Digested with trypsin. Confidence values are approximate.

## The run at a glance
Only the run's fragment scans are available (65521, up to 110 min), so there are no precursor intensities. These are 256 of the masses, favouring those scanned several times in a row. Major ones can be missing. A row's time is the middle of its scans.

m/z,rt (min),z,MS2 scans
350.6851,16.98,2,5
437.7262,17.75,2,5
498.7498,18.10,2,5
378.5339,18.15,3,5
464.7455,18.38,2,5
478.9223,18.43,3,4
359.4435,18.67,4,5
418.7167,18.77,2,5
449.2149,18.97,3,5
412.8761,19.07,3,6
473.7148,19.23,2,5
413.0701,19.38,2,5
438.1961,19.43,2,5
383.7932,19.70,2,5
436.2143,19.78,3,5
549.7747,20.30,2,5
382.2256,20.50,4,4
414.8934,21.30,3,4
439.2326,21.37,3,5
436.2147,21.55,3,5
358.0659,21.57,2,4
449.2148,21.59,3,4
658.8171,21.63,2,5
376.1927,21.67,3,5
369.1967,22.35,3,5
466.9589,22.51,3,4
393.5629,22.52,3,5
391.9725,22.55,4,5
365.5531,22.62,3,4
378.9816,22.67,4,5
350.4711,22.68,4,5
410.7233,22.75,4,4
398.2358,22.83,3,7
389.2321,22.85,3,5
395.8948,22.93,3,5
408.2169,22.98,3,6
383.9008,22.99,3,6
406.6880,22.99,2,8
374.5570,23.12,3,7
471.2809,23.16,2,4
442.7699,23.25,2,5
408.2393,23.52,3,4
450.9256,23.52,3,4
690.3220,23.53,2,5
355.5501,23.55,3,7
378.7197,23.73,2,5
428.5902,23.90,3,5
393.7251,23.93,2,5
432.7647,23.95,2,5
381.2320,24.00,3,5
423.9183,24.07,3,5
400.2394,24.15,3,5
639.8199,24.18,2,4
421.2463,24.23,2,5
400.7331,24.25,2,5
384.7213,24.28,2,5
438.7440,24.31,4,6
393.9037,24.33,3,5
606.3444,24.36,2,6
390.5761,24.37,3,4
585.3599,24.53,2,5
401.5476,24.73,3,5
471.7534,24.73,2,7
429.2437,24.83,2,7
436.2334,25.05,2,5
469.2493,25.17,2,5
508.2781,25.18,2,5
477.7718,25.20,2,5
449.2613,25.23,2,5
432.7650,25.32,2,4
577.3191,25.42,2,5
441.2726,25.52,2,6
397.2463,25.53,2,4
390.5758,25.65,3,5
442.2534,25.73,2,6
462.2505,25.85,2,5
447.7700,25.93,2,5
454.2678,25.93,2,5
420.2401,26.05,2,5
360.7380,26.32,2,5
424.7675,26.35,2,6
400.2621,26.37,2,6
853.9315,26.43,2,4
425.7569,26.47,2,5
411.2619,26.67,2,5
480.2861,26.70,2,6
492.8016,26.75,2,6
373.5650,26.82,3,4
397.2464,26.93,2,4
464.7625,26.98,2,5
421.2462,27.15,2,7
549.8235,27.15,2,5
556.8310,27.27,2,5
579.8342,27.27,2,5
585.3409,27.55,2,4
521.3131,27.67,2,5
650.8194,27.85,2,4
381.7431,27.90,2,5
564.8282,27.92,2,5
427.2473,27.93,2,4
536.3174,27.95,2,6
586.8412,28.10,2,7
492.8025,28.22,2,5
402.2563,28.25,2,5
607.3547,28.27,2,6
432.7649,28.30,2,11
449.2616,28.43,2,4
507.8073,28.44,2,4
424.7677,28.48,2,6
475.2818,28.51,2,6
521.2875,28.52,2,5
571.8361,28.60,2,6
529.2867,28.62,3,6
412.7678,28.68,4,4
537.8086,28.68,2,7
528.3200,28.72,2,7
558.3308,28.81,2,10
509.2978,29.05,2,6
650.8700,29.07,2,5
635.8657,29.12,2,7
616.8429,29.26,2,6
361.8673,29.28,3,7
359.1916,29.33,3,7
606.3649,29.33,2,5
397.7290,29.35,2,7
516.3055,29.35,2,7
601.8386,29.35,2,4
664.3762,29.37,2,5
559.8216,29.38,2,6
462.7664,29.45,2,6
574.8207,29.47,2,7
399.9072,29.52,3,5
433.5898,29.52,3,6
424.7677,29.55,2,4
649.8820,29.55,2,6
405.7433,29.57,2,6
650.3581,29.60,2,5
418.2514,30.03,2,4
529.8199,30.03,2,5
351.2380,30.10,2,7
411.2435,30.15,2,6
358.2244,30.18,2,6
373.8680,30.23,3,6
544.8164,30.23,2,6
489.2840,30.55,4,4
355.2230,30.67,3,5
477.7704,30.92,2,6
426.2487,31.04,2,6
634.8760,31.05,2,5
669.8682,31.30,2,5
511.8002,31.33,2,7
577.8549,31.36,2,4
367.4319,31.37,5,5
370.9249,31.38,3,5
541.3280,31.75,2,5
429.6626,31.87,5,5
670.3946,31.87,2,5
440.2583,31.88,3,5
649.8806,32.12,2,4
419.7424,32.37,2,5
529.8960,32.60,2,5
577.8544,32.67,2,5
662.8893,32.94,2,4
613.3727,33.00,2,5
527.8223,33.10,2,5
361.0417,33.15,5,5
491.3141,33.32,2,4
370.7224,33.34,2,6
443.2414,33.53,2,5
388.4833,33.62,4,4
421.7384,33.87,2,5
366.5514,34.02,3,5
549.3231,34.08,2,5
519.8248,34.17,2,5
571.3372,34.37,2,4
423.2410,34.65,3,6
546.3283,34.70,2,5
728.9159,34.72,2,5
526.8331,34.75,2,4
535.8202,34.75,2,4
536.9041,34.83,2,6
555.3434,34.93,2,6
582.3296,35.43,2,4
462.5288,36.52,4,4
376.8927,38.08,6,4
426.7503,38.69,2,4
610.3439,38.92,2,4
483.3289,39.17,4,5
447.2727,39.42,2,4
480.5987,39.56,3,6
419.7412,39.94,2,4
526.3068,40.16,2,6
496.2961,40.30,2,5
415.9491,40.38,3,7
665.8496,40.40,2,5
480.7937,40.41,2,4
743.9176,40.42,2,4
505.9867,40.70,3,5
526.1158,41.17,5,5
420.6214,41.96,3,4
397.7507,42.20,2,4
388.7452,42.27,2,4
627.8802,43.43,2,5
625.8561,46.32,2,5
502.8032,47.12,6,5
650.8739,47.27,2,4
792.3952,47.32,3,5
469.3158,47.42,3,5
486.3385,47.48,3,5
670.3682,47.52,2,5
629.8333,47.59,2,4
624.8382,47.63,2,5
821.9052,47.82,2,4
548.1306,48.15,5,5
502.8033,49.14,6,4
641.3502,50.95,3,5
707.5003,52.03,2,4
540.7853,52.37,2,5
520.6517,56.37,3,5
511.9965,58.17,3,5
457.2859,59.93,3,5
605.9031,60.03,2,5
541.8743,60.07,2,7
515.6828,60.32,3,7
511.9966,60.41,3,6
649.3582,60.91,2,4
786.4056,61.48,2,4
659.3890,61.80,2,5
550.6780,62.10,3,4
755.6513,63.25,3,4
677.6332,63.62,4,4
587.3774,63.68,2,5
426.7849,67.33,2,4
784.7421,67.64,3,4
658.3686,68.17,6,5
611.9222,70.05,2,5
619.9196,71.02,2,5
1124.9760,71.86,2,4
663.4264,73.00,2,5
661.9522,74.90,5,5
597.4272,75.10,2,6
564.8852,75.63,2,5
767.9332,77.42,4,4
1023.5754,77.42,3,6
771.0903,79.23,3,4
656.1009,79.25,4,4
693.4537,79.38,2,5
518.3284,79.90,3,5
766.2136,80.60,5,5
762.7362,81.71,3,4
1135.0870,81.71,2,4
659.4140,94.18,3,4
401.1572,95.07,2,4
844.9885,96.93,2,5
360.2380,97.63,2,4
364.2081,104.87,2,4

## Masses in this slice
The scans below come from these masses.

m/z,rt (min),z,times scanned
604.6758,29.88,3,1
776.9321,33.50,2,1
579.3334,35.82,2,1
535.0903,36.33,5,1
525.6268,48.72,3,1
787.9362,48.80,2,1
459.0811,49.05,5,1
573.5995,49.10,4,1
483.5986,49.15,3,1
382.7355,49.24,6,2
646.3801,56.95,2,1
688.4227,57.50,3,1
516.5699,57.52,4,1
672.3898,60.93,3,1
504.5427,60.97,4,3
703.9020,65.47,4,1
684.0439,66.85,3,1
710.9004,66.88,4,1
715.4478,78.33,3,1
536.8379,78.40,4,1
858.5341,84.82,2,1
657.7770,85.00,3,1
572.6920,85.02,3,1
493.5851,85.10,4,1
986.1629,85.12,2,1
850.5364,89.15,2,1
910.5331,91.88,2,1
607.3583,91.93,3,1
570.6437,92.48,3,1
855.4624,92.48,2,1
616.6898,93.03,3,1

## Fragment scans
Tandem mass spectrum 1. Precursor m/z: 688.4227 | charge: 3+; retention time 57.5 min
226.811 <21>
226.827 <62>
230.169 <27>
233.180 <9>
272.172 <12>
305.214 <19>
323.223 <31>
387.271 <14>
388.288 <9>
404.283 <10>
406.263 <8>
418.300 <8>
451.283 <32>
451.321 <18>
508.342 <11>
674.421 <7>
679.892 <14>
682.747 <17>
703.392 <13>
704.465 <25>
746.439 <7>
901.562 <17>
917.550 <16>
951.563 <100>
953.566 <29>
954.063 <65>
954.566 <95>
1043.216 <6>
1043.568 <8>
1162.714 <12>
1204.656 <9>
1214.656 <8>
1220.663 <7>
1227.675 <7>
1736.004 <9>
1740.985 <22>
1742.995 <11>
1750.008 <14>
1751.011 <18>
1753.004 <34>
Peak labels:
ion	m/z
y4	901.562
y4^2	451.283
y7	1227.675
b1	404.283
b5	1162.714
precursor-NH3^3	682.747
intact tag	305.214
Assignment: [TMTpro]-VK[TMTpro]NPDFFK[TMTpro]R
Est. probability: 90%

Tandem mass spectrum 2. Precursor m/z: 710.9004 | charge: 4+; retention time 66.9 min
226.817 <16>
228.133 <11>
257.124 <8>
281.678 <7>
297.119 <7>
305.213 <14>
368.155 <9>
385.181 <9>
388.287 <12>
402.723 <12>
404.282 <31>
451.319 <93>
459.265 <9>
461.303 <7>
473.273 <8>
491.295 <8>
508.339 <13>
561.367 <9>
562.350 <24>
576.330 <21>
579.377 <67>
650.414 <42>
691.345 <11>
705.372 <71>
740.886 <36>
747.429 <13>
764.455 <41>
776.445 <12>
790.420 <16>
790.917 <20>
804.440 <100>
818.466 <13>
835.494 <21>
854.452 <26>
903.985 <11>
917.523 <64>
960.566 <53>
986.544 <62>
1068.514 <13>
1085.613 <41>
Peak labels:
ion	m/z
y1	451.319
y2	508.339
y3	579.377
y4	650.414
b3^2	491.295
b8^2	740.886
b9^2	790.420
b10^2	854.452
b11^2	903.985
y3-H2O	561.367
y3-NH3	562.350
y3-NH3^2	281.678
y5-H2O	747.429
y6-H2O	818.466
y7-H2O	917.523
y7-H2O^2	459.265
internal-VQ	228.133
intact tag	305.213
b9^2+i	790.917
Assignment: [TMTpro]-S[Formyl]EK[TMTpro]PESGEVQVVVADAAGK[TMTpro]
Est. probability: 75%
Close rivals: [TMTpro]-SEK[TMTpro]PES[Formyl]GEVQVVVADAAGK[TMTpro] (prob. 10%)
These differ only in where the modification sits.

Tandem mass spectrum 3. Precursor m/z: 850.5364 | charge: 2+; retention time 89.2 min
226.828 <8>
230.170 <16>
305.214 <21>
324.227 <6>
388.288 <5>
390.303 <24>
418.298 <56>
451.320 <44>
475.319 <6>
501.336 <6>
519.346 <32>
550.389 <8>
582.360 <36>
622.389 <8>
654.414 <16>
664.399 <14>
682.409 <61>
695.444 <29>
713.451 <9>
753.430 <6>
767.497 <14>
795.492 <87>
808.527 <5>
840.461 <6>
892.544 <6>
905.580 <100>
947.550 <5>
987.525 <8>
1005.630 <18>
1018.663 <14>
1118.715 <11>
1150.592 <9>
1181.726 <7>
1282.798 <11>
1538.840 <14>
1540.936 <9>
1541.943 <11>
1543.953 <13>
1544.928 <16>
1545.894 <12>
Peak labels:
ion	m/z
y1	451.320
y2	582.360
y3	695.444
y4	808.527
y5	905.580
y6	1018.663
y7	1181.726
b1	418.298
b2	519.346
b3	682.409
b4	795.492
b5	892.544
b6	1005.630
b7	1118.715
b2-H2O	501.336
b3-H2O	664.399
a1	390.303
a3	654.414
a4	767.497
internal-LPI	324.227
intact tag	305.214
Assignment: [TMTpro]-ITYLPIIMK[TMTpro]
Est. probability: 99%

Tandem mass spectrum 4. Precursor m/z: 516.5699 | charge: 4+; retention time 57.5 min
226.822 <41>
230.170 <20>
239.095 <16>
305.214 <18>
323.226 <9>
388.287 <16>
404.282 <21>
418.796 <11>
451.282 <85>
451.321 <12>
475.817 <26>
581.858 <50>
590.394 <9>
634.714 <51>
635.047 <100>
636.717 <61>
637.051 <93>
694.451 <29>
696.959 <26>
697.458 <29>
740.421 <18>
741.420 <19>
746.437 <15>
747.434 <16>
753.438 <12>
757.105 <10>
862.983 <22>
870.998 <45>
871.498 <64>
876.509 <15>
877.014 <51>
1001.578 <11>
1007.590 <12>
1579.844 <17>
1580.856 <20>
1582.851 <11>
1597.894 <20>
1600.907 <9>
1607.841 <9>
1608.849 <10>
Peak labels:
ion	m/z
y4^2	451.282
b1	404.282
b2^2	418.796
b3^2	475.817
b5^2	581.858
y2-NH3	590.394
intact tag	305.214
Assignment: [TMTpro]-VK[TMTpro]NPDFFK[TMTpro]R
Est. probability: 95%

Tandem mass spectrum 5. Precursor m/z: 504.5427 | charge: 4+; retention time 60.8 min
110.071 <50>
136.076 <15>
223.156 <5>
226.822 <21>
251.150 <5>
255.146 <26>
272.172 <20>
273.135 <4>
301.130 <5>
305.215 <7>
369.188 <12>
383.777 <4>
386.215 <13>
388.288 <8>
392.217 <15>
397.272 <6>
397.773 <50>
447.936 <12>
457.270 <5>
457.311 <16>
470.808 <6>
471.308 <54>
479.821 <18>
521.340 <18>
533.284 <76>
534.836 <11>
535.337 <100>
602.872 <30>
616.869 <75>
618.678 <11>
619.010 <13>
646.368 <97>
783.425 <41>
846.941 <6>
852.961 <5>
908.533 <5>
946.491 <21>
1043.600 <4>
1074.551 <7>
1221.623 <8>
Peak labels:
ion	m/z
y2	272.172
y3	386.215
y4	533.284
y5	646.368
y6	783.425
y6^2	392.217
y7	946.491
y8	1074.551
y9	1221.623
b2^2	397.773
b3^2	471.308
b4^2	535.337
b5^2	616.869
b6^3	457.270
y2-NH3	255.146
y3-NH3	369.188
internal-HL-CO	223.156
internal-HL	251.150
internal-YH-CO	273.135
internal-YH	301.130
imm H	110.071
imm Y	136.076
intact tag	305.215
Assignment: [TMTpro]-GK[TMTpro]FQYHLFNPR
Est. probability: 99%

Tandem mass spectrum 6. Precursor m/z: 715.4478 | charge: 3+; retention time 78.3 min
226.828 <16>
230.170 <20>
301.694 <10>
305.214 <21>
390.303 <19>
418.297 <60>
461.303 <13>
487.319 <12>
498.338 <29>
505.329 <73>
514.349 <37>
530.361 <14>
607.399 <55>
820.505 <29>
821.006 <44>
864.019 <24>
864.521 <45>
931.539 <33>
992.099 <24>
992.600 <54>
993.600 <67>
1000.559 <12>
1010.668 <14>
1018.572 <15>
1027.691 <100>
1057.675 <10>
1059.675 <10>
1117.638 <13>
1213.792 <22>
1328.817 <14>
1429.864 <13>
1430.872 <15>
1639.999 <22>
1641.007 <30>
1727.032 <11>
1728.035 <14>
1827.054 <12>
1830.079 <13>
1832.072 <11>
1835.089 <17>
Peak labels:
ion	m/z
y4	498.338
y6	1027.691
y6^2	514.349
y8	1213.792
y8^2	607.399
y9	1328.817
y10	1429.864
y12	1639.999
y12^2	820.505
y13	1727.032
y13^2	864.019
b1	418.297
b2	505.329
b6	931.539
b7	1018.572
b8	1117.638
y6-NH3	1010.668
b2-H2O	487.319
b7-H2O	1000.559
a1	390.303
internal-PK[TMTpro]	530.361
intact tag	305.214
y12^2+i	821.006
y13^2+i	864.521
y10+i	1430.872
y12+i	1641.007
y13+i	1728.035
Assignment: [TMTpro]-LSPLTDSVPK[TMTpro]PLLR
Est. probability: 99%

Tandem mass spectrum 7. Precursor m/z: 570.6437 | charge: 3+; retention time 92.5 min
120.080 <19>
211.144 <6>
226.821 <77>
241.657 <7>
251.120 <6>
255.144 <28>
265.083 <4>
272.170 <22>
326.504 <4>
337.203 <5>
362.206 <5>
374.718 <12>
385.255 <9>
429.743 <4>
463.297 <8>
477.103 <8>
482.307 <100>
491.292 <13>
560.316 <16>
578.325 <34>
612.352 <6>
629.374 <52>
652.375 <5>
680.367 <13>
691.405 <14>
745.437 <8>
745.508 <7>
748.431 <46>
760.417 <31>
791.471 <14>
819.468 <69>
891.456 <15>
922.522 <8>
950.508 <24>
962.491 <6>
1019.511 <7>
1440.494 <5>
Peak labels:
ion	m/z
y2	272.170
y3	385.255
y4	482.307
y4^2	241.657
y5	629.374
y6	760.417
y7	891.456
y8	962.491
y9	1019.511
b1	491.292
b2	578.325
b3	691.405
b4	748.431
b5	819.468
b6	950.508
y2-NH3	255.144
y5-NH3	612.352
b2-H2O	560.316
a1	463.297
a5	791.471
internal-PL	211.144
imm F	120.080
Assignment: [TMTpro]-WSLGAMMFPLPR
Est. probability: 99%

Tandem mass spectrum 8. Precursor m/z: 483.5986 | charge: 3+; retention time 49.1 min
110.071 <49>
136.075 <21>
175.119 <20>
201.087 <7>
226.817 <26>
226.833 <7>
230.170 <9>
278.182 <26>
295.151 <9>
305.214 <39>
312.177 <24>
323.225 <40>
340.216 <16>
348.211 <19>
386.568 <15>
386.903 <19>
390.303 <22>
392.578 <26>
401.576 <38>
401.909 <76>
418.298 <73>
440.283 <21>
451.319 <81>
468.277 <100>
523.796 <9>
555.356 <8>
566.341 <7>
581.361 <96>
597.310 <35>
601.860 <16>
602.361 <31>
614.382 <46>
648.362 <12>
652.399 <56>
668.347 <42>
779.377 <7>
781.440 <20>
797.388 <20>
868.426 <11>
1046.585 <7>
Peak labels:
ion	m/z
y1	175.119
y2	312.177
y5	597.310
y6	668.347
y7	797.388
y8	868.426
b1	468.277
b2	581.361
b3	652.399
b4	781.440
y2-NH3	295.151
y7-H2O	779.377
a1	440.283
internal-AE	201.087
imm H	110.071
imm Y	136.075
intact tag	305.214
Assignment: [TMTpro]-YLAEADGIHR
Est. probability: 99%

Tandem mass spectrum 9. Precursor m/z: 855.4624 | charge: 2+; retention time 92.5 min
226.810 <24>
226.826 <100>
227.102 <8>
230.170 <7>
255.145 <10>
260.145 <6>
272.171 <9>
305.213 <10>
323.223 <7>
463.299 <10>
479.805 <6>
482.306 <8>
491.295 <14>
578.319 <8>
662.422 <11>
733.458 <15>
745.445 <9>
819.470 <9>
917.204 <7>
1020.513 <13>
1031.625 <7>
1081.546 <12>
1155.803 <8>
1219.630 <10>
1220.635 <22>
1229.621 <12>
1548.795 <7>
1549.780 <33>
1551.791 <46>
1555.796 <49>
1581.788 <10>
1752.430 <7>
The same neutral mass as scan 7, in a different charge state and at about the same time. Recurring here: scan 7's b1, b2, b5, y2 and y4.
Peak labels:
ion	m/z
y2	272.171
y4	482.306
y11	1219.630
b1	491.295
b2	578.319
b5	819.470
b7	1081.546
y2-NH3	255.145
a1	463.299
intact tag	305.213
Assignment: [TMTpro]-WSLGAMMFPLPR
Est. probability: 99%

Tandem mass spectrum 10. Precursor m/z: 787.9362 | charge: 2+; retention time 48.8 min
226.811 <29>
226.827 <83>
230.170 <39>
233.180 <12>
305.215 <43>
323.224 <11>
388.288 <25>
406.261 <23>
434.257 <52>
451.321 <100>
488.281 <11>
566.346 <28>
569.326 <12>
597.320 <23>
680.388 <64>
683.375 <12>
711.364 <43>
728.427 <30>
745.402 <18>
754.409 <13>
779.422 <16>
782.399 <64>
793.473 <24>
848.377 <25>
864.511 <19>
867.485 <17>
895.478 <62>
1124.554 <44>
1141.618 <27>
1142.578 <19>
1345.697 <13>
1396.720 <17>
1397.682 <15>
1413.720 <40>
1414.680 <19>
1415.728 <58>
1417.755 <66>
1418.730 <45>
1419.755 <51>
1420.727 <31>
Peak labels:
ion	m/z
y1	451.321
y2	566.346
y3	680.388
y4	793.473
y5	864.511
y7	1141.618
b1	434.257
b2	597.320
b3	711.364
b4	782.399
b5	895.478
b7	1124.554
a1	406.261
a2	569.326
a4	754.409
a5	867.485
precursor-NH3^2	779.422
intact tag	305.215
Assignment: [TMTpro]-EYNAINDK[TMTpro]
Est. probability: 99%

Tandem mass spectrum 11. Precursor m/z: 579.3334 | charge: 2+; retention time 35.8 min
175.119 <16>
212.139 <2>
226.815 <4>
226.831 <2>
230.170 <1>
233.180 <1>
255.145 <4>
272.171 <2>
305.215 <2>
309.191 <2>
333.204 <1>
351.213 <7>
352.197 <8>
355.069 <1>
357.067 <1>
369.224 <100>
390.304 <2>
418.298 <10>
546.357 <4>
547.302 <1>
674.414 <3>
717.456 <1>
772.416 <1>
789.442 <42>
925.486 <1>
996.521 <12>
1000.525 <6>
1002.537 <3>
Peak labels:
ion	m/z
y1	175.119
y2	272.171
y3	369.224
b1	418.298
b2	546.357
b3	674.414
b4	789.442
y2-NH3	255.145
y3-H2O	351.213
y3-NH3	352.197
b4-NH3	772.416
a1	390.304
intact tag	305.215
Assignment: [TMTpro]-LQQDPPR
Est. probability: 99%

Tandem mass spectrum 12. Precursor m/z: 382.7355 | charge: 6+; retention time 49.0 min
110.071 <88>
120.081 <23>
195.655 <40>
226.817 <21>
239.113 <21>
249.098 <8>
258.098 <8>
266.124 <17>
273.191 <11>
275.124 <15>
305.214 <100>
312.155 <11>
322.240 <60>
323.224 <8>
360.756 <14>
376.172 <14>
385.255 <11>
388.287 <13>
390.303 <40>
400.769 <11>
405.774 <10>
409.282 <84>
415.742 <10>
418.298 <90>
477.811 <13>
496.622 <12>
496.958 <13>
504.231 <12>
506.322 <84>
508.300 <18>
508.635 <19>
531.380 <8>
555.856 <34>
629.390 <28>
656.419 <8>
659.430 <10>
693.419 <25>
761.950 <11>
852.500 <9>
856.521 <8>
Peak labels:
ion	m/z
y3^2	360.756
y4^2	409.282
y4^3	273.191
y5^2	477.811
y6^2	506.322
y7^2	555.856
y8^2	629.390
y9^2	693.419
y10^2	761.950
y10^3	508.300
b1	418.298
b2	531.380
y4-NH3^2	400.769
a1	390.303
internal-TH	239.113
internal-HQ	266.124
internal-HH	275.124
internal-THH	376.172
internal-THHQ	504.231
imm H	110.071
imm F	120.081
intact tag	305.214
y10^3+i	508.635
Assignment: [TMTpro]-ILTHHQFVGHPLRK[TMTpro]
Est. probability: 99%

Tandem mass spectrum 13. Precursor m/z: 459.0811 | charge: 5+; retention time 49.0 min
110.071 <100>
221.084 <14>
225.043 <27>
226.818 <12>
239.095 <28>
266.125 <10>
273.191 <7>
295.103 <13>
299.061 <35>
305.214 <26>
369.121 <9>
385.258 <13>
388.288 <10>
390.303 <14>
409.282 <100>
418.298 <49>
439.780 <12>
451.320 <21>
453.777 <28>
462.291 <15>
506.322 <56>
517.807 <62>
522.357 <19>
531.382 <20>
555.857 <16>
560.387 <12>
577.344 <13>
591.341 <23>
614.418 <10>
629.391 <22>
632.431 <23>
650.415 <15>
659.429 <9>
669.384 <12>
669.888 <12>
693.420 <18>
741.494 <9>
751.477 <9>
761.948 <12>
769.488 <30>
The same neutral mass as scan 12, in a different charge state and at about the same time. Recurring here: that scan's b2, y4^2, y4^3, y6^2, y7^2, y8^2, y9^2 and y10^2.
Peak labels:
ion	m/z
y1	451.320
y4^2	409.282
y4^3	273.191
y6^2	506.322
y7^2	555.857
y8^2	629.391
y9^2	693.420
y10^2	761.948
b1	418.298
b2	531.382
b3	632.431
b4	769.488
b5^2	453.777
b6^2	517.807
b7^2	591.341
b9^2	669.384
b3-H2O	614.418
b4-H2O	751.477
a1	390.303
a4	741.494
internal-HQ	266.125
imm H	110.071
intact tag	305.214
b9^2+i	669.888
Assignment: [TMTpro]-ILTHHQFVGHPLRK[TMTpro]
Est. probability: 99%

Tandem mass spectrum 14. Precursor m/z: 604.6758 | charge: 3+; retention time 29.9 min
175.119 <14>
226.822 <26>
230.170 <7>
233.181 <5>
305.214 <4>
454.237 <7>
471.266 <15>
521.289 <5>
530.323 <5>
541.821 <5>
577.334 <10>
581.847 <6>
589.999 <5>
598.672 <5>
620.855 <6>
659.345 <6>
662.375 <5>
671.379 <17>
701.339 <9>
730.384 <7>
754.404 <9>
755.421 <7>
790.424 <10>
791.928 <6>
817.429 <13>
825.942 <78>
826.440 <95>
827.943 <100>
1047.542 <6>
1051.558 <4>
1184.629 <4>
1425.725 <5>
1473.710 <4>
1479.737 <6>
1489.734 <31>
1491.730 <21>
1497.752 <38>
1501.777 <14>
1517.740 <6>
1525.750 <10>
Peak labels:
ion	m/z
y1	175.119
y4	471.266
y6	659.345
y7	730.384
y8^2	581.847
b2	521.289
b4^2	541.821
b5^2	577.334
b6^2	620.855
b7^2	671.379
b9^2	755.421
y4-NH3	454.237
b7-H2O^2	662.375
precursor-H2O^3	598.672
intact tag	305.214
Assignment: [TMTpro]-SEEK[TMTpro]ASTPAQR
Est. probability: 99%

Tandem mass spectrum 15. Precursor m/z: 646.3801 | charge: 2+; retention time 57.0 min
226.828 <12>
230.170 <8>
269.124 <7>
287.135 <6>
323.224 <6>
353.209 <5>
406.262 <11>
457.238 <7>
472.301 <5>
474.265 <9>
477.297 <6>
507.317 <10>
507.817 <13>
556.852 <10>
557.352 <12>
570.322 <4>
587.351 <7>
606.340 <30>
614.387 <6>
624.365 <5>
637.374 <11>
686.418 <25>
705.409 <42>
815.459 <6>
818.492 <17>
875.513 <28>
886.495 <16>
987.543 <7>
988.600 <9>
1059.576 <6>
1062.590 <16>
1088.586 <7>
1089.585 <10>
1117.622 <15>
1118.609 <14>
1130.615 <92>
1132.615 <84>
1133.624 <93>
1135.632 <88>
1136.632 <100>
Peak labels:
ion	m/z
y4	474.265
y5	587.351
y6	686.418
y7	815.459
y8	886.495
b1	406.262
b2	477.297
b3	606.340
b4	705.409
b5	818.492
b6	875.513
b7	988.600
y2-NH3	287.135
y4-NH3	457.238
y5-NH3	570.322
precursor-H2O^2	637.374
Assignment: [TMTpro]-TAEVIGLER
Est. probability: 99%

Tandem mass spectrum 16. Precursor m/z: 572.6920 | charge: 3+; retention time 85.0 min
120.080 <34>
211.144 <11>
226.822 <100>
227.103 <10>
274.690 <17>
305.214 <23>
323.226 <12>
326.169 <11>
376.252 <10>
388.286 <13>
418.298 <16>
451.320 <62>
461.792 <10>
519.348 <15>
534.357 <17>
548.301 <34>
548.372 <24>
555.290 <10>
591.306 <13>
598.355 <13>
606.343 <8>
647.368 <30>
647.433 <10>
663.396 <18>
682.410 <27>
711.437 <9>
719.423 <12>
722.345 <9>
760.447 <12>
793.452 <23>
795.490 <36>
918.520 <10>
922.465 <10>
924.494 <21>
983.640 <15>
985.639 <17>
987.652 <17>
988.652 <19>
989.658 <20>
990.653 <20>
Against scan 3, the neutral mass is about 16.00 Da heavier. Shared peaks include scan 3's b1, b2, b3, b4 and y1. Moved by the same mass: that scan's y2 to 598.355, y3 to 711.437.
Peak labels:
ion	m/z
y1	451.320
y2	598.355
y3	711.437
b1	418.298
b2	519.348
b3	682.410
b4	795.490
y2-CH4SO	534.357
intact tag	305.214
Assignment: [TMTpro]-ITYLPIIM[Oxidation]K[TMTpro]
Est. probability: 99%

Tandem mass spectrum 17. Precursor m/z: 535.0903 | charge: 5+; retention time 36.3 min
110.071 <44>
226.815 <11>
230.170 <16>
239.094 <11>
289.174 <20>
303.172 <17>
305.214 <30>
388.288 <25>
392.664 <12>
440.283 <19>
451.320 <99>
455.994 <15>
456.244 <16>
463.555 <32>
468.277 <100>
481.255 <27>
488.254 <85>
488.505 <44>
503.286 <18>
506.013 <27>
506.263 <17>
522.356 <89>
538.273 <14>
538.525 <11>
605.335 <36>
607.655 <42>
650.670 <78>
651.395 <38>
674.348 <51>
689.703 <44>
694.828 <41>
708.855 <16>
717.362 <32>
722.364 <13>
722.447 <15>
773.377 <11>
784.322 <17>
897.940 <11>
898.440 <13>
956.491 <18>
Peak labels:
ion	m/z
y1	451.320
y2	522.356
y3	651.395
y13^3	689.703
b1	468.277
b2	605.335
b2^2	303.172
b9^2	694.828
b9^3	463.555
b10^3	607.655
b11^3	650.670
b12^3	674.348
b13^3	717.362
b5-NH3	956.491
a1	440.283
imm H	110.071
intact tag	305.214
Assignment: [TMTpro]-YHPDRN[Deamidated]QGDK[TMTpro]EAEAK[TMTpro]
Est. probability: 60%
Close rivals: [TMTpro]-YHPDRNQ[Deamidated]GDK[TMTpro]EAEAK[TMTpro] (prob. 30%)
These differ only in where the modification sits.

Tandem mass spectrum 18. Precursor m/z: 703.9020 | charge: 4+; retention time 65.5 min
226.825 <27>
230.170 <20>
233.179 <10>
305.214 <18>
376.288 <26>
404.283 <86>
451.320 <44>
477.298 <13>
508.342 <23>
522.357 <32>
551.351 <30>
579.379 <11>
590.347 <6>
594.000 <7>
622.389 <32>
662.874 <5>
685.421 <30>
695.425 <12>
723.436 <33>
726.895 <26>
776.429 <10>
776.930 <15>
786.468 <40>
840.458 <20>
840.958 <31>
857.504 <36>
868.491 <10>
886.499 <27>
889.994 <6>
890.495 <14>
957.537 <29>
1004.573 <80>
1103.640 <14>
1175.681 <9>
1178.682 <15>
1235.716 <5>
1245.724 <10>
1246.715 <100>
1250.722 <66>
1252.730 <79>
Peak labels:
ion	m/z
y1	451.320
y2	508.342
y3	579.379
b3^2	477.298
b5^2	590.347
b8^2	726.895
b9^2	776.429
b10^2	840.458
b11^2	889.994
intact tag	305.214
b9^2+i	776.930
b10^2+i	840.958
Assignment: [TMTpro]-SEK[TMTpro]PESGEVQVVVADAAGK[TMTpro]
Est. probability: 90%
Probably mixed in: [TMTpro]-VFATYAK[TMTpro] (2+), giving y2 522.357, b2 551.351, b3 622.389, y3 685.421, b4 723.436, y4 786.468, y5 857.504, b5 886.499, b6 957.537, y6 1004.573

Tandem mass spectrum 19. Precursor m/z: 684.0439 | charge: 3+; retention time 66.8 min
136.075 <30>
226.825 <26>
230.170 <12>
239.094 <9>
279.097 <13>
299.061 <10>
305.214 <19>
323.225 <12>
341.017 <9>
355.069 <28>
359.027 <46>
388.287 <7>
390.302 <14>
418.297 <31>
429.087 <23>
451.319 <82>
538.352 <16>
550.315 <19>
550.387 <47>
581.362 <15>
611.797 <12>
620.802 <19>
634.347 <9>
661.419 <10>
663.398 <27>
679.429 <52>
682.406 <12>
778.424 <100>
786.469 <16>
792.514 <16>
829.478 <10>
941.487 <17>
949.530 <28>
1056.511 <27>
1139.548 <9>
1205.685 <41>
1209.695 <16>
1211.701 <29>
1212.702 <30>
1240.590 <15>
Peak labels:
ion	m/z
y1	451.319
y2	550.387
y3	679.429
y4	792.514
b3	550.315
b4	663.398
b5	778.424
b6	941.487
b7	1056.511
y3-H2O	661.419
b8-H2O	1139.548
b9-H2O	1240.590
internal-DY	279.097
imm Y	136.075
intact tag	305.214
Assignment: [TMTpro]-TGSLDYDTTIEVK[TMTpro]
Est. probability: 99%

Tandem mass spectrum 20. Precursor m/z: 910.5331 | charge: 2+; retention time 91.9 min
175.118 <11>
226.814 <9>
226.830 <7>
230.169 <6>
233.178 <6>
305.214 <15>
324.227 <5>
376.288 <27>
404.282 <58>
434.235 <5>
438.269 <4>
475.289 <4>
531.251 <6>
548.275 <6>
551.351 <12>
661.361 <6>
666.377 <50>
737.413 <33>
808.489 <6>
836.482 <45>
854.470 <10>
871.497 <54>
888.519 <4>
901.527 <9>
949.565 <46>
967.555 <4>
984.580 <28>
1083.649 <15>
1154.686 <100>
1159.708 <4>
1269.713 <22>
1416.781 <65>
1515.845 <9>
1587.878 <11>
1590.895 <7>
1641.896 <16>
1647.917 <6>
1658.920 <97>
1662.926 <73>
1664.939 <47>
Peak labels:
ion	m/z
y1	175.118
y4	434.235
y5	548.275
y6	661.361
y8	871.497
y9	984.580
y10	1083.649
y11	1154.686
y12	1269.713
y13	1416.781
b1	404.282
b2	551.351
b3	666.377
b4	737.413
b5	836.482
b6	949.565
b8	1159.708
y5-NH3	531.251
y8-NH3	854.470
y9-NH3	967.555
a1	376.288
a5	808.489
precursor-H2O^2	901.527
internal-LPL	324.227
internal-PLLN	438.269
intact tag	305.214
Assignment: [TMTpro]-VFDAVLPLLNTSAR
Est. probability: 99%

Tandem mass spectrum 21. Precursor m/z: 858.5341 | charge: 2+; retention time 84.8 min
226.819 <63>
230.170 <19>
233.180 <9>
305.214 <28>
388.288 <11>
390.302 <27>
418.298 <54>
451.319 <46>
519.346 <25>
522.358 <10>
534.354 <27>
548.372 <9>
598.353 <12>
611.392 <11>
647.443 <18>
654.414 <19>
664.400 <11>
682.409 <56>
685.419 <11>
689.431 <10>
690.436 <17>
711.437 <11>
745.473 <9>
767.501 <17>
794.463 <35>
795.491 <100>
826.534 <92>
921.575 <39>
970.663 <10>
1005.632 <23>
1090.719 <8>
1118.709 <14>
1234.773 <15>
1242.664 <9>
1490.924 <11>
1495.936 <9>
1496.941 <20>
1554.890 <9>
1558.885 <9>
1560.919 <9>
The same neutral mass as scan 16, at another charge and at about the same time. The peaks in common include that scan's b1, b2, b3, b4, y1, y2 and y3.
Peak labels:
ion	m/z
y1	451.319
y2	598.353
y3	711.437
y5	921.575
b1	418.298
b2	519.346
b3	682.409
b4	795.491
b6	1005.632
b7	1118.709
y2-CH4SO	534.354
y3-CH4SO	647.443
y6-CH4SO	970.663
y8-CH4SO	1234.773
b3-H2O	664.400
a1	390.302
a3	654.414
a4	767.501
a7	1090.719
precursor-CH4SO^2	826.534
intact tag	305.214
Assignment: [TMTpro]-ITYLPIIM[Oxidation]K[TMTpro]
Est. probability: 99%

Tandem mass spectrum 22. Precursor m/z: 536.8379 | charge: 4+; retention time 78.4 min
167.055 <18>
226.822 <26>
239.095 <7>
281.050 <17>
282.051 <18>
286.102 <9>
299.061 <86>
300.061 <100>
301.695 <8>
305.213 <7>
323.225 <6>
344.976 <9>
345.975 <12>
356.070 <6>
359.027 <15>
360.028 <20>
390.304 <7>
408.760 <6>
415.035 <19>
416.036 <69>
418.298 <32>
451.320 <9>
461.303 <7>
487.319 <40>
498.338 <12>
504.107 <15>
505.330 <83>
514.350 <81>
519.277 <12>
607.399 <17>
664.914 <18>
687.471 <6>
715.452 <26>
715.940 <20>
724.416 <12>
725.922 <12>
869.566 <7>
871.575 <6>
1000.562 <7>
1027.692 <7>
The same neutral mass as scan 6, in a different charge state and at about the same time. The peaks in common include scan 6's b1, b2, y4, y6, y6^2 and y8^2.
Peak labels:
ion	m/z
y4	498.338
y6	1027.692
y6^2	514.350
y8^2	607.399
y9^2	664.914
b1	418.298
b2	505.330
b2-H2O	487.319
b7-H2O	1000.562
a1	390.304
precursor^3	715.452
intact tag	305.213
Assignment: [TMTpro]-LSPLTDSVPK[TMTpro]PLLR
Est. probability: 99%

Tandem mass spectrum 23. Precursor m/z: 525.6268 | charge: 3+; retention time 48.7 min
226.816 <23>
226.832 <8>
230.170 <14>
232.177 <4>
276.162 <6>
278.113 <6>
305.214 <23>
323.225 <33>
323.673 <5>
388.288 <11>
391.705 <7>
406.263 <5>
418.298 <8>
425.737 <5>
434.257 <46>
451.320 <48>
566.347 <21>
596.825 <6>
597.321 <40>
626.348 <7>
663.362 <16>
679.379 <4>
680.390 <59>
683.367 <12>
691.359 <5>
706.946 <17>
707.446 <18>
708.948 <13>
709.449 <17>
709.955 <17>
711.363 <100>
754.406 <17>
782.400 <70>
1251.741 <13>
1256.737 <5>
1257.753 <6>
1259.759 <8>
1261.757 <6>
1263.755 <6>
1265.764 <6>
Same neutral mass as scan 10, in a different charge state and at about the same time. Shared peaks include that scan's b1, b2, b3, b4, y1, y2 and y3.
Peak labels:
ion	m/z
y1	451.320
y2	566.347
y3	680.390
b1	434.257
b2	597.321
b3	711.363
b4	782.400
y3-NH3	663.362
a1	406.263
a3	683.367
a4	754.406
internal-YN	278.113
intact tag	305.214
Assignment: [TMTpro]-EYNAINDK[TMTpro]
Est. probability: 99%

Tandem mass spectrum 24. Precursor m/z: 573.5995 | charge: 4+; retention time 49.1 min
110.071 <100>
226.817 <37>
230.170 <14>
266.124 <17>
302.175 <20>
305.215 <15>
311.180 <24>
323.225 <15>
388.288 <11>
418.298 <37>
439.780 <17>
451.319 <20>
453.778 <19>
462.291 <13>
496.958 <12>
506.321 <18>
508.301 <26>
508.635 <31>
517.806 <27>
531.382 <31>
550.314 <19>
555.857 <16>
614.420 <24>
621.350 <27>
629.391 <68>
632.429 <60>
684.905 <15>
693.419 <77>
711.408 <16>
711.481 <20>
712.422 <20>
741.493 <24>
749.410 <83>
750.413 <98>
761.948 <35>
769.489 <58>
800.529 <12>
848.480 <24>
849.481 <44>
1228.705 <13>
Same neutral mass as scan 13, in a different charge state and at about the same time. Recurring here: scan 13's b5^2, b6^2, y1, y6^2, y7^2, y8^2, y9^2 and y10^2.
Peak labels:
ion	m/z
y1	451.319
y6^2	506.321
y7^2	555.857
y8^2	629.391
y9^2	693.419
y10^2	761.948
y10^3	508.301
b1	418.298
b2	531.382
b3	632.429
b4	769.489
b5^2	453.778
b6^2	517.806
y4-NH3	800.529
y9-NH3^2	684.905
b3-H2O	614.420
a4	741.493
internal-HQ	266.124
imm H	110.071
intact tag	305.215
y10^3+i	508.635
Assignment: [TMTpro]-ILTHHQFVGHPLRK[TMTpro]
Est. probability: 99%

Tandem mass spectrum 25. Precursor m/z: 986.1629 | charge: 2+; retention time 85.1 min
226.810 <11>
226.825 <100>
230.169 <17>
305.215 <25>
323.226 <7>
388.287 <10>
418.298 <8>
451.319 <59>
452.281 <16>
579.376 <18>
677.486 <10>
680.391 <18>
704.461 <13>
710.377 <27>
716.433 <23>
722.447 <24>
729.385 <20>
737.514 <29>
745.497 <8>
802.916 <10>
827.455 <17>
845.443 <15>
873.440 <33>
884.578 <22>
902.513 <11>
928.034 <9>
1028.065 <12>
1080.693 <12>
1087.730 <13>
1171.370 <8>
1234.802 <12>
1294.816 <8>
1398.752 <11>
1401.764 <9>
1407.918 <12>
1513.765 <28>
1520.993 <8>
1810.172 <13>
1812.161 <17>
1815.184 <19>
Peak labels:
ion	m/z
y1	451.319
y3	677.486
y7	1087.730
y8	1234.802
b1	737.514
b2	884.578
b4	1080.693
b6	1294.816
b7	1407.918
b7^2	704.461
b8	1520.993
intact tag	305.215
Assignment: [TMTpro]-K[TMTpro]FPVTILLK[TMTpro]
Est. probability: 99%

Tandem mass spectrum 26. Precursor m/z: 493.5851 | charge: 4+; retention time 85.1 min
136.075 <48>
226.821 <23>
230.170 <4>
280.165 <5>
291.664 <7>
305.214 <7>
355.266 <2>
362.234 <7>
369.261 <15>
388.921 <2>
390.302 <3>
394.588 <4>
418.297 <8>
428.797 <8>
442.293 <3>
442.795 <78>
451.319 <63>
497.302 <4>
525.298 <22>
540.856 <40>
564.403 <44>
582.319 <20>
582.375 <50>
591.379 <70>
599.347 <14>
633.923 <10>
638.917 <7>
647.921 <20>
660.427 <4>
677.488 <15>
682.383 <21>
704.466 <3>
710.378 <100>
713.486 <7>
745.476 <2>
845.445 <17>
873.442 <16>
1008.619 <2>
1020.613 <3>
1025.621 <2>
Same neutral mass as scan 25, at another charge and at about the same time. Shared peaks include scan 25's b7^2, y1 and y3.
Peak labels:
ion	m/z
y1	451.319
y2	564.403
y3	677.488
b1^2	369.261
b2^2	442.795
b4^2	540.856
b5^2	591.379
b6^2	647.921
b7^2	704.466
b5-H2O^2	582.375
b6-H2O^2	638.917
intact tag	305.214
Assignment: [TMTpro]-K[TMTpro]FPVTILLK[TMTpro]
Est. probability: 99%

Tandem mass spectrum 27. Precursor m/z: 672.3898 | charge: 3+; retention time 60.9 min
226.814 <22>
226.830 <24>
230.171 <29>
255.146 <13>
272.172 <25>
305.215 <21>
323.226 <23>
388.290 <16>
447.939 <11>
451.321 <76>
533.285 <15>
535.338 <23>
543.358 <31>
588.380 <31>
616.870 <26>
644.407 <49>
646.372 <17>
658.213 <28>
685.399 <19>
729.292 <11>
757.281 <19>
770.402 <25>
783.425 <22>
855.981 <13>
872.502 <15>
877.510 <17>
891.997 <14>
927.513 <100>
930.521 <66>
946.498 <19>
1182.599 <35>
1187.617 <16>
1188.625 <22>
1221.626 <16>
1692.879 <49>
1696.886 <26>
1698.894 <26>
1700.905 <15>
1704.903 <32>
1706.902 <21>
The same neutral mass as scan 5, in a different charge state and at about the same time. Shared peaks include that scan's b4^2, b5^2, y2, y4, y5, y6, y7 and y9.
Peak labels:
ion	m/z
y2	272.172
y4	533.285
y5	646.372
y6	783.425
y7	946.498
y9	1221.626
b4^2	535.338
b5^2	616.870
b6^2	685.399
b9^2	872.502
y2-NH3	255.146
intact tag	305.215
Assignment: [TMTpro]-GK[TMTpro]FQYHLFNPR
Est. probability: 99%

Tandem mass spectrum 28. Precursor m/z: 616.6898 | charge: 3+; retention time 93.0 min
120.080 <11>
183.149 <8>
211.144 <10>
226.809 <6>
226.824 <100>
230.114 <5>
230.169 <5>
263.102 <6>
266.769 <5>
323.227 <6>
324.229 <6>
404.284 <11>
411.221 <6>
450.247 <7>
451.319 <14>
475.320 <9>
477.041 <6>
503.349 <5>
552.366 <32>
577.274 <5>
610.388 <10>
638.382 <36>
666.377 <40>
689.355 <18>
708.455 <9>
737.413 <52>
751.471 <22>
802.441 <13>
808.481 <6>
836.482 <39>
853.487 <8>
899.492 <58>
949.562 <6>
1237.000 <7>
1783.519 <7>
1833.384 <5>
Relative to scan 20, this peptide measures about 28.00 Da heavier. The peaks in common include scan 20's b1, b3, b4, b5 and b6. Moved by the same mass: that scan's y6 to 689.355, y8 to 899.492.
Peak labels:
ion	m/z
y6	689.355
y7	802.441
y8	899.492
y8^2	450.247
b1	404.284
b3	666.377
b4	737.413
b5	836.482
b6	949.562
a3	638.382
a5	808.481
internal-LP-CO	183.149
internal-LP	211.144
internal-FD	263.102
internal-LPL	324.229
imm F	120.080
Assignment: [TMTpro]-VFDAVLPLLNTS[Formyl]AR
Est. probability: 55%
Close rivals: [TMTpro]-VFDAVLPLLNT[Formyl]SAR (prob. 35%)
These differ only in where the modification sits.

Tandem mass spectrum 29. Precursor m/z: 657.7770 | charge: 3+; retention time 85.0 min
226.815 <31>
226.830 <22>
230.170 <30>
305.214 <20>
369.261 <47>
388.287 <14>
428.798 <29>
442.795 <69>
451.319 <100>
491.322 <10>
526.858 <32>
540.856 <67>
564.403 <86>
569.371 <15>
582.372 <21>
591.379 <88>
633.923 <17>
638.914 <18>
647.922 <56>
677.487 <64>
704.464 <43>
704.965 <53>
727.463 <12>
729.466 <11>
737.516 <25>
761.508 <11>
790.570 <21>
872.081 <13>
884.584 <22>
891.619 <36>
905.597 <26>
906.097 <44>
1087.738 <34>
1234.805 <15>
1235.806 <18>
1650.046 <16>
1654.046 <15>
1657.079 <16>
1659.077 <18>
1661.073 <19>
Same neutral mass as scan 25, at another charge and at about the same time. Shared peaks include that scan's b1, b2, b7^2, y1, y3, y7 and y8.
Peak labels:
ion	m/z
y1	451.319
y2	564.403
y3	677.487
y4	790.570
y5	891.619
y7	1087.738
y8	1234.805
b1	737.516
b1^2	369.261
b2	884.584
b2^2	442.795
b3^2	491.322
b4^2	540.856
b5^2	591.379
b6^2	647.922
b7^2	704.464
b5-H2O^2	582.372
b6-H2O^2	638.914
intact tag	305.214
b7^2+i	704.965
y8+i	1235.806
Assignment: [TMTpro]-K[TMTpro]FPVTILLK[TMTpro]
Est. probability: 99%

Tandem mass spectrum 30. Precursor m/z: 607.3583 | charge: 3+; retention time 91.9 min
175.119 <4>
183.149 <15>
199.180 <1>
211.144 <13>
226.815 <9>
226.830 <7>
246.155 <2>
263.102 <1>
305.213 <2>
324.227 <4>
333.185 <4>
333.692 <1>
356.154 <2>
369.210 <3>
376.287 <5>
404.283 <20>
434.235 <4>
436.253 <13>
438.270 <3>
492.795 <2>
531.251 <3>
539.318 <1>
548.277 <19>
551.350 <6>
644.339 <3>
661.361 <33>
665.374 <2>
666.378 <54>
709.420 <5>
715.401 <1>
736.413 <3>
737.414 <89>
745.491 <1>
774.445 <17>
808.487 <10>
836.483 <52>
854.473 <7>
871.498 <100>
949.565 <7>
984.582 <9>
Same neutral mass as scan 20, at another charge and at about the same time. Recurring here: that scan's b5, b6, y1, y4, y5, y6, y8 and y9.
Peak labels:
ion	m/z
y1	175.119
y2	246.155
y3	333.185
y4	434.235
y5	548.277
y6	661.361
y7	774.445
y8	871.498
y8^2	436.253
y9	984.582
y9^2	492.795
b1	404.283
b2	551.350
b3	666.378
b4	737.414
b5	836.483
b6	949.565
y5-NH3	531.251
y6-NH3	644.339
y8-NH3	854.473
a1	376.287
a4	709.420
a5	808.487
internal-LP-CO	183.149
internal-LP	211.144
internal-FD	263.102
internal-LPL	324.227
internal-PLLN	438.270
internal-PLLNT	539.318
intact tag	305.213
Assignment: [TMTpro]-VFDAVLPLLNTSAR
Est. probability: 99%

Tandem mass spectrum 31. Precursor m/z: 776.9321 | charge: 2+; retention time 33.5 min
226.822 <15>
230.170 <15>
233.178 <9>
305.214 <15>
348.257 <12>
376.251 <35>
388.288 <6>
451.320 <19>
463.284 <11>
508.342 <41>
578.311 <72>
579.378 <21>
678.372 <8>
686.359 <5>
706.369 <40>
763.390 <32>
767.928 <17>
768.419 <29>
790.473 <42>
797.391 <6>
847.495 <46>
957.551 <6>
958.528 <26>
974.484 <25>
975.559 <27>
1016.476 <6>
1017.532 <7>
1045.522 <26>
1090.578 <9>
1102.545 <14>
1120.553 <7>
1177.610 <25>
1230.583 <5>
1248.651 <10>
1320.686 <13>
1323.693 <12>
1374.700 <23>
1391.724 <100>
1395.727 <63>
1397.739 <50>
Peak labels:
ion	m/z
y1	451.320
y2	508.342
y3	579.378
y5	790.473
y6	847.495
y7	975.559
y8	1090.578
y9	1177.610
b1	376.251
b2	463.284
b3	578.311
b4	706.369
b5	763.390
b7	974.484
b8	1045.522
b9	1102.545
y7-NH3	958.528
a1	348.257
a4	678.372
a8	1017.532
precursor-H2O^2	767.928
precursor-NH3^2	768.419
intact tag	305.214
Assignment: [TMTpro]-ASDQGPNAGK[TMTpro]
Est. probability: 99%

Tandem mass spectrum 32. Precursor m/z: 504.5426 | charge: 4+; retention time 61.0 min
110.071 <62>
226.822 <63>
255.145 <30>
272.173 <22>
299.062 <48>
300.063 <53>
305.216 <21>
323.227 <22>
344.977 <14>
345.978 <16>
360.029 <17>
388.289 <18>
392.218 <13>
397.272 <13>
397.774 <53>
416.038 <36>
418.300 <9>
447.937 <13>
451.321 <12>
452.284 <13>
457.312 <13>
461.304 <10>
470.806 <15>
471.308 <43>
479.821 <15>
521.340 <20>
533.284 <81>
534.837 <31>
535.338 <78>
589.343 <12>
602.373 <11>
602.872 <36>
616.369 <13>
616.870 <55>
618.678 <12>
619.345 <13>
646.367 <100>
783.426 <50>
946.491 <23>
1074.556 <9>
Same precursor as scan 5 and at about the same time. The peaks in common include that scan's b5^2, y2, y4, y5, y6, y6^2, y7 and y8.
Peak labels:
ion	m/z
y2	272.173
y4	533.284
y5	646.367
y6	783.426
y6^2	392.218
y7	946.491
y8	1074.556
b2^2	397.774
b3^2	471.308
b4^2	535.338
b5^2	616.870
y2-NH3	255.145
imm H	110.071
intact tag	305.216
Assignment: [TMTpro]-GK[TMTpro]FQYHLFNPR
Est. probability: 99%

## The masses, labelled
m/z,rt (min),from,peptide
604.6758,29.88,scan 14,[TMTpro]-SEEK[TMTpro]ASTPAQR
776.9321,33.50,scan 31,[TMTpro]-ASDQGPNAGK[TMTpro]
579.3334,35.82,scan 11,[TMTpro]-LQQDPPR
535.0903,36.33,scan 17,[TMTpro]-YHPDRN[Deamidated]QGDK[TMTpro]EAEAK[TMTpro] (site uncertain)
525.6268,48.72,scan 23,[TMTpro]-EYNAINDK[TMTpro]
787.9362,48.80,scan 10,[TMTpro]-EYNAINDK[TMTpro]
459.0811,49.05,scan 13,[TMTpro]-ILTHHQFVGHPLRK[TMTpro]
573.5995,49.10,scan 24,[TMTpro]-ILTHHQFVGHPLRK[TMTpro]
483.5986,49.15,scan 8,[TMTpro]-YLAEADGIHR
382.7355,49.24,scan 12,[TMTpro]-ILTHHQFVGHPLRK[TMTpro]
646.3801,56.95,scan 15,[TMTpro]-TAEVIGLER
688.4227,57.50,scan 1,[TMTpro]-VK[TMTpro]NPDFFK[TMTpro]R
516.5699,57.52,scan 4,[TMTpro]-VK[TMTpro]NPDFFK[TMTpro]R
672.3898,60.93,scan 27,[TMTpro]-GK[TMTpro]FQYHLFNPR
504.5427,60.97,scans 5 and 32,[TMTpro]-GK[TMTpro]FQYHLFNPR
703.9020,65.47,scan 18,[TMTpro]-SEK[TMTpro]PESGEVQVVVADAAGK[TMTpro]
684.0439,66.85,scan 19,[TMTpro]-TGSLDYDTTIEVK[TMTpro]
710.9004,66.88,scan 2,[TMTpro]-S[Formyl]EK[TMTpro]PESGEVQVVVADAAGK[TMTpro] (site uncertain)
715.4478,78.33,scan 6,[TMTpro]-LSPLTDSVPK[TMTpro]PLLR
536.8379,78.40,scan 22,[TMTpro]-LSPLTDSVPK[TMTpro]PLLR
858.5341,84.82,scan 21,[TMTpro]-ITYLPIIM[Oxidation]K[TMTpro]
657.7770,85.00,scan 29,[TMTpro]-K[TMTpro]FPVTILLK[TMTpro]
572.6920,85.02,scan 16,[TMTpro]-ITYLPIIM[Oxidation]K[TMTpro]
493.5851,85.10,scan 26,[TMTpro]-K[TMTpro]FPVTILLK[TMTpro]
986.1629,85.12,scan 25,[TMTpro]-K[TMTpro]FPVTILLK[TMTpro]
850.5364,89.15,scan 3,[TMTpro]-ITYLPIIMK[TMTpro]
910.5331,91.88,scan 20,[TMTpro]-VFDAVLPLLNTSAR
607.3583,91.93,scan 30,[TMTpro]-VFDAVLPLLNTSAR
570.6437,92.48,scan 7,[TMTpro]-WSLGAMMFPLPR
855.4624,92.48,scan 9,[TMTpro]-WSLGAMMFPLPR
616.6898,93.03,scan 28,[TMTpro]-VFDAVLPLLNTS[Formyl]AR (site uncertain)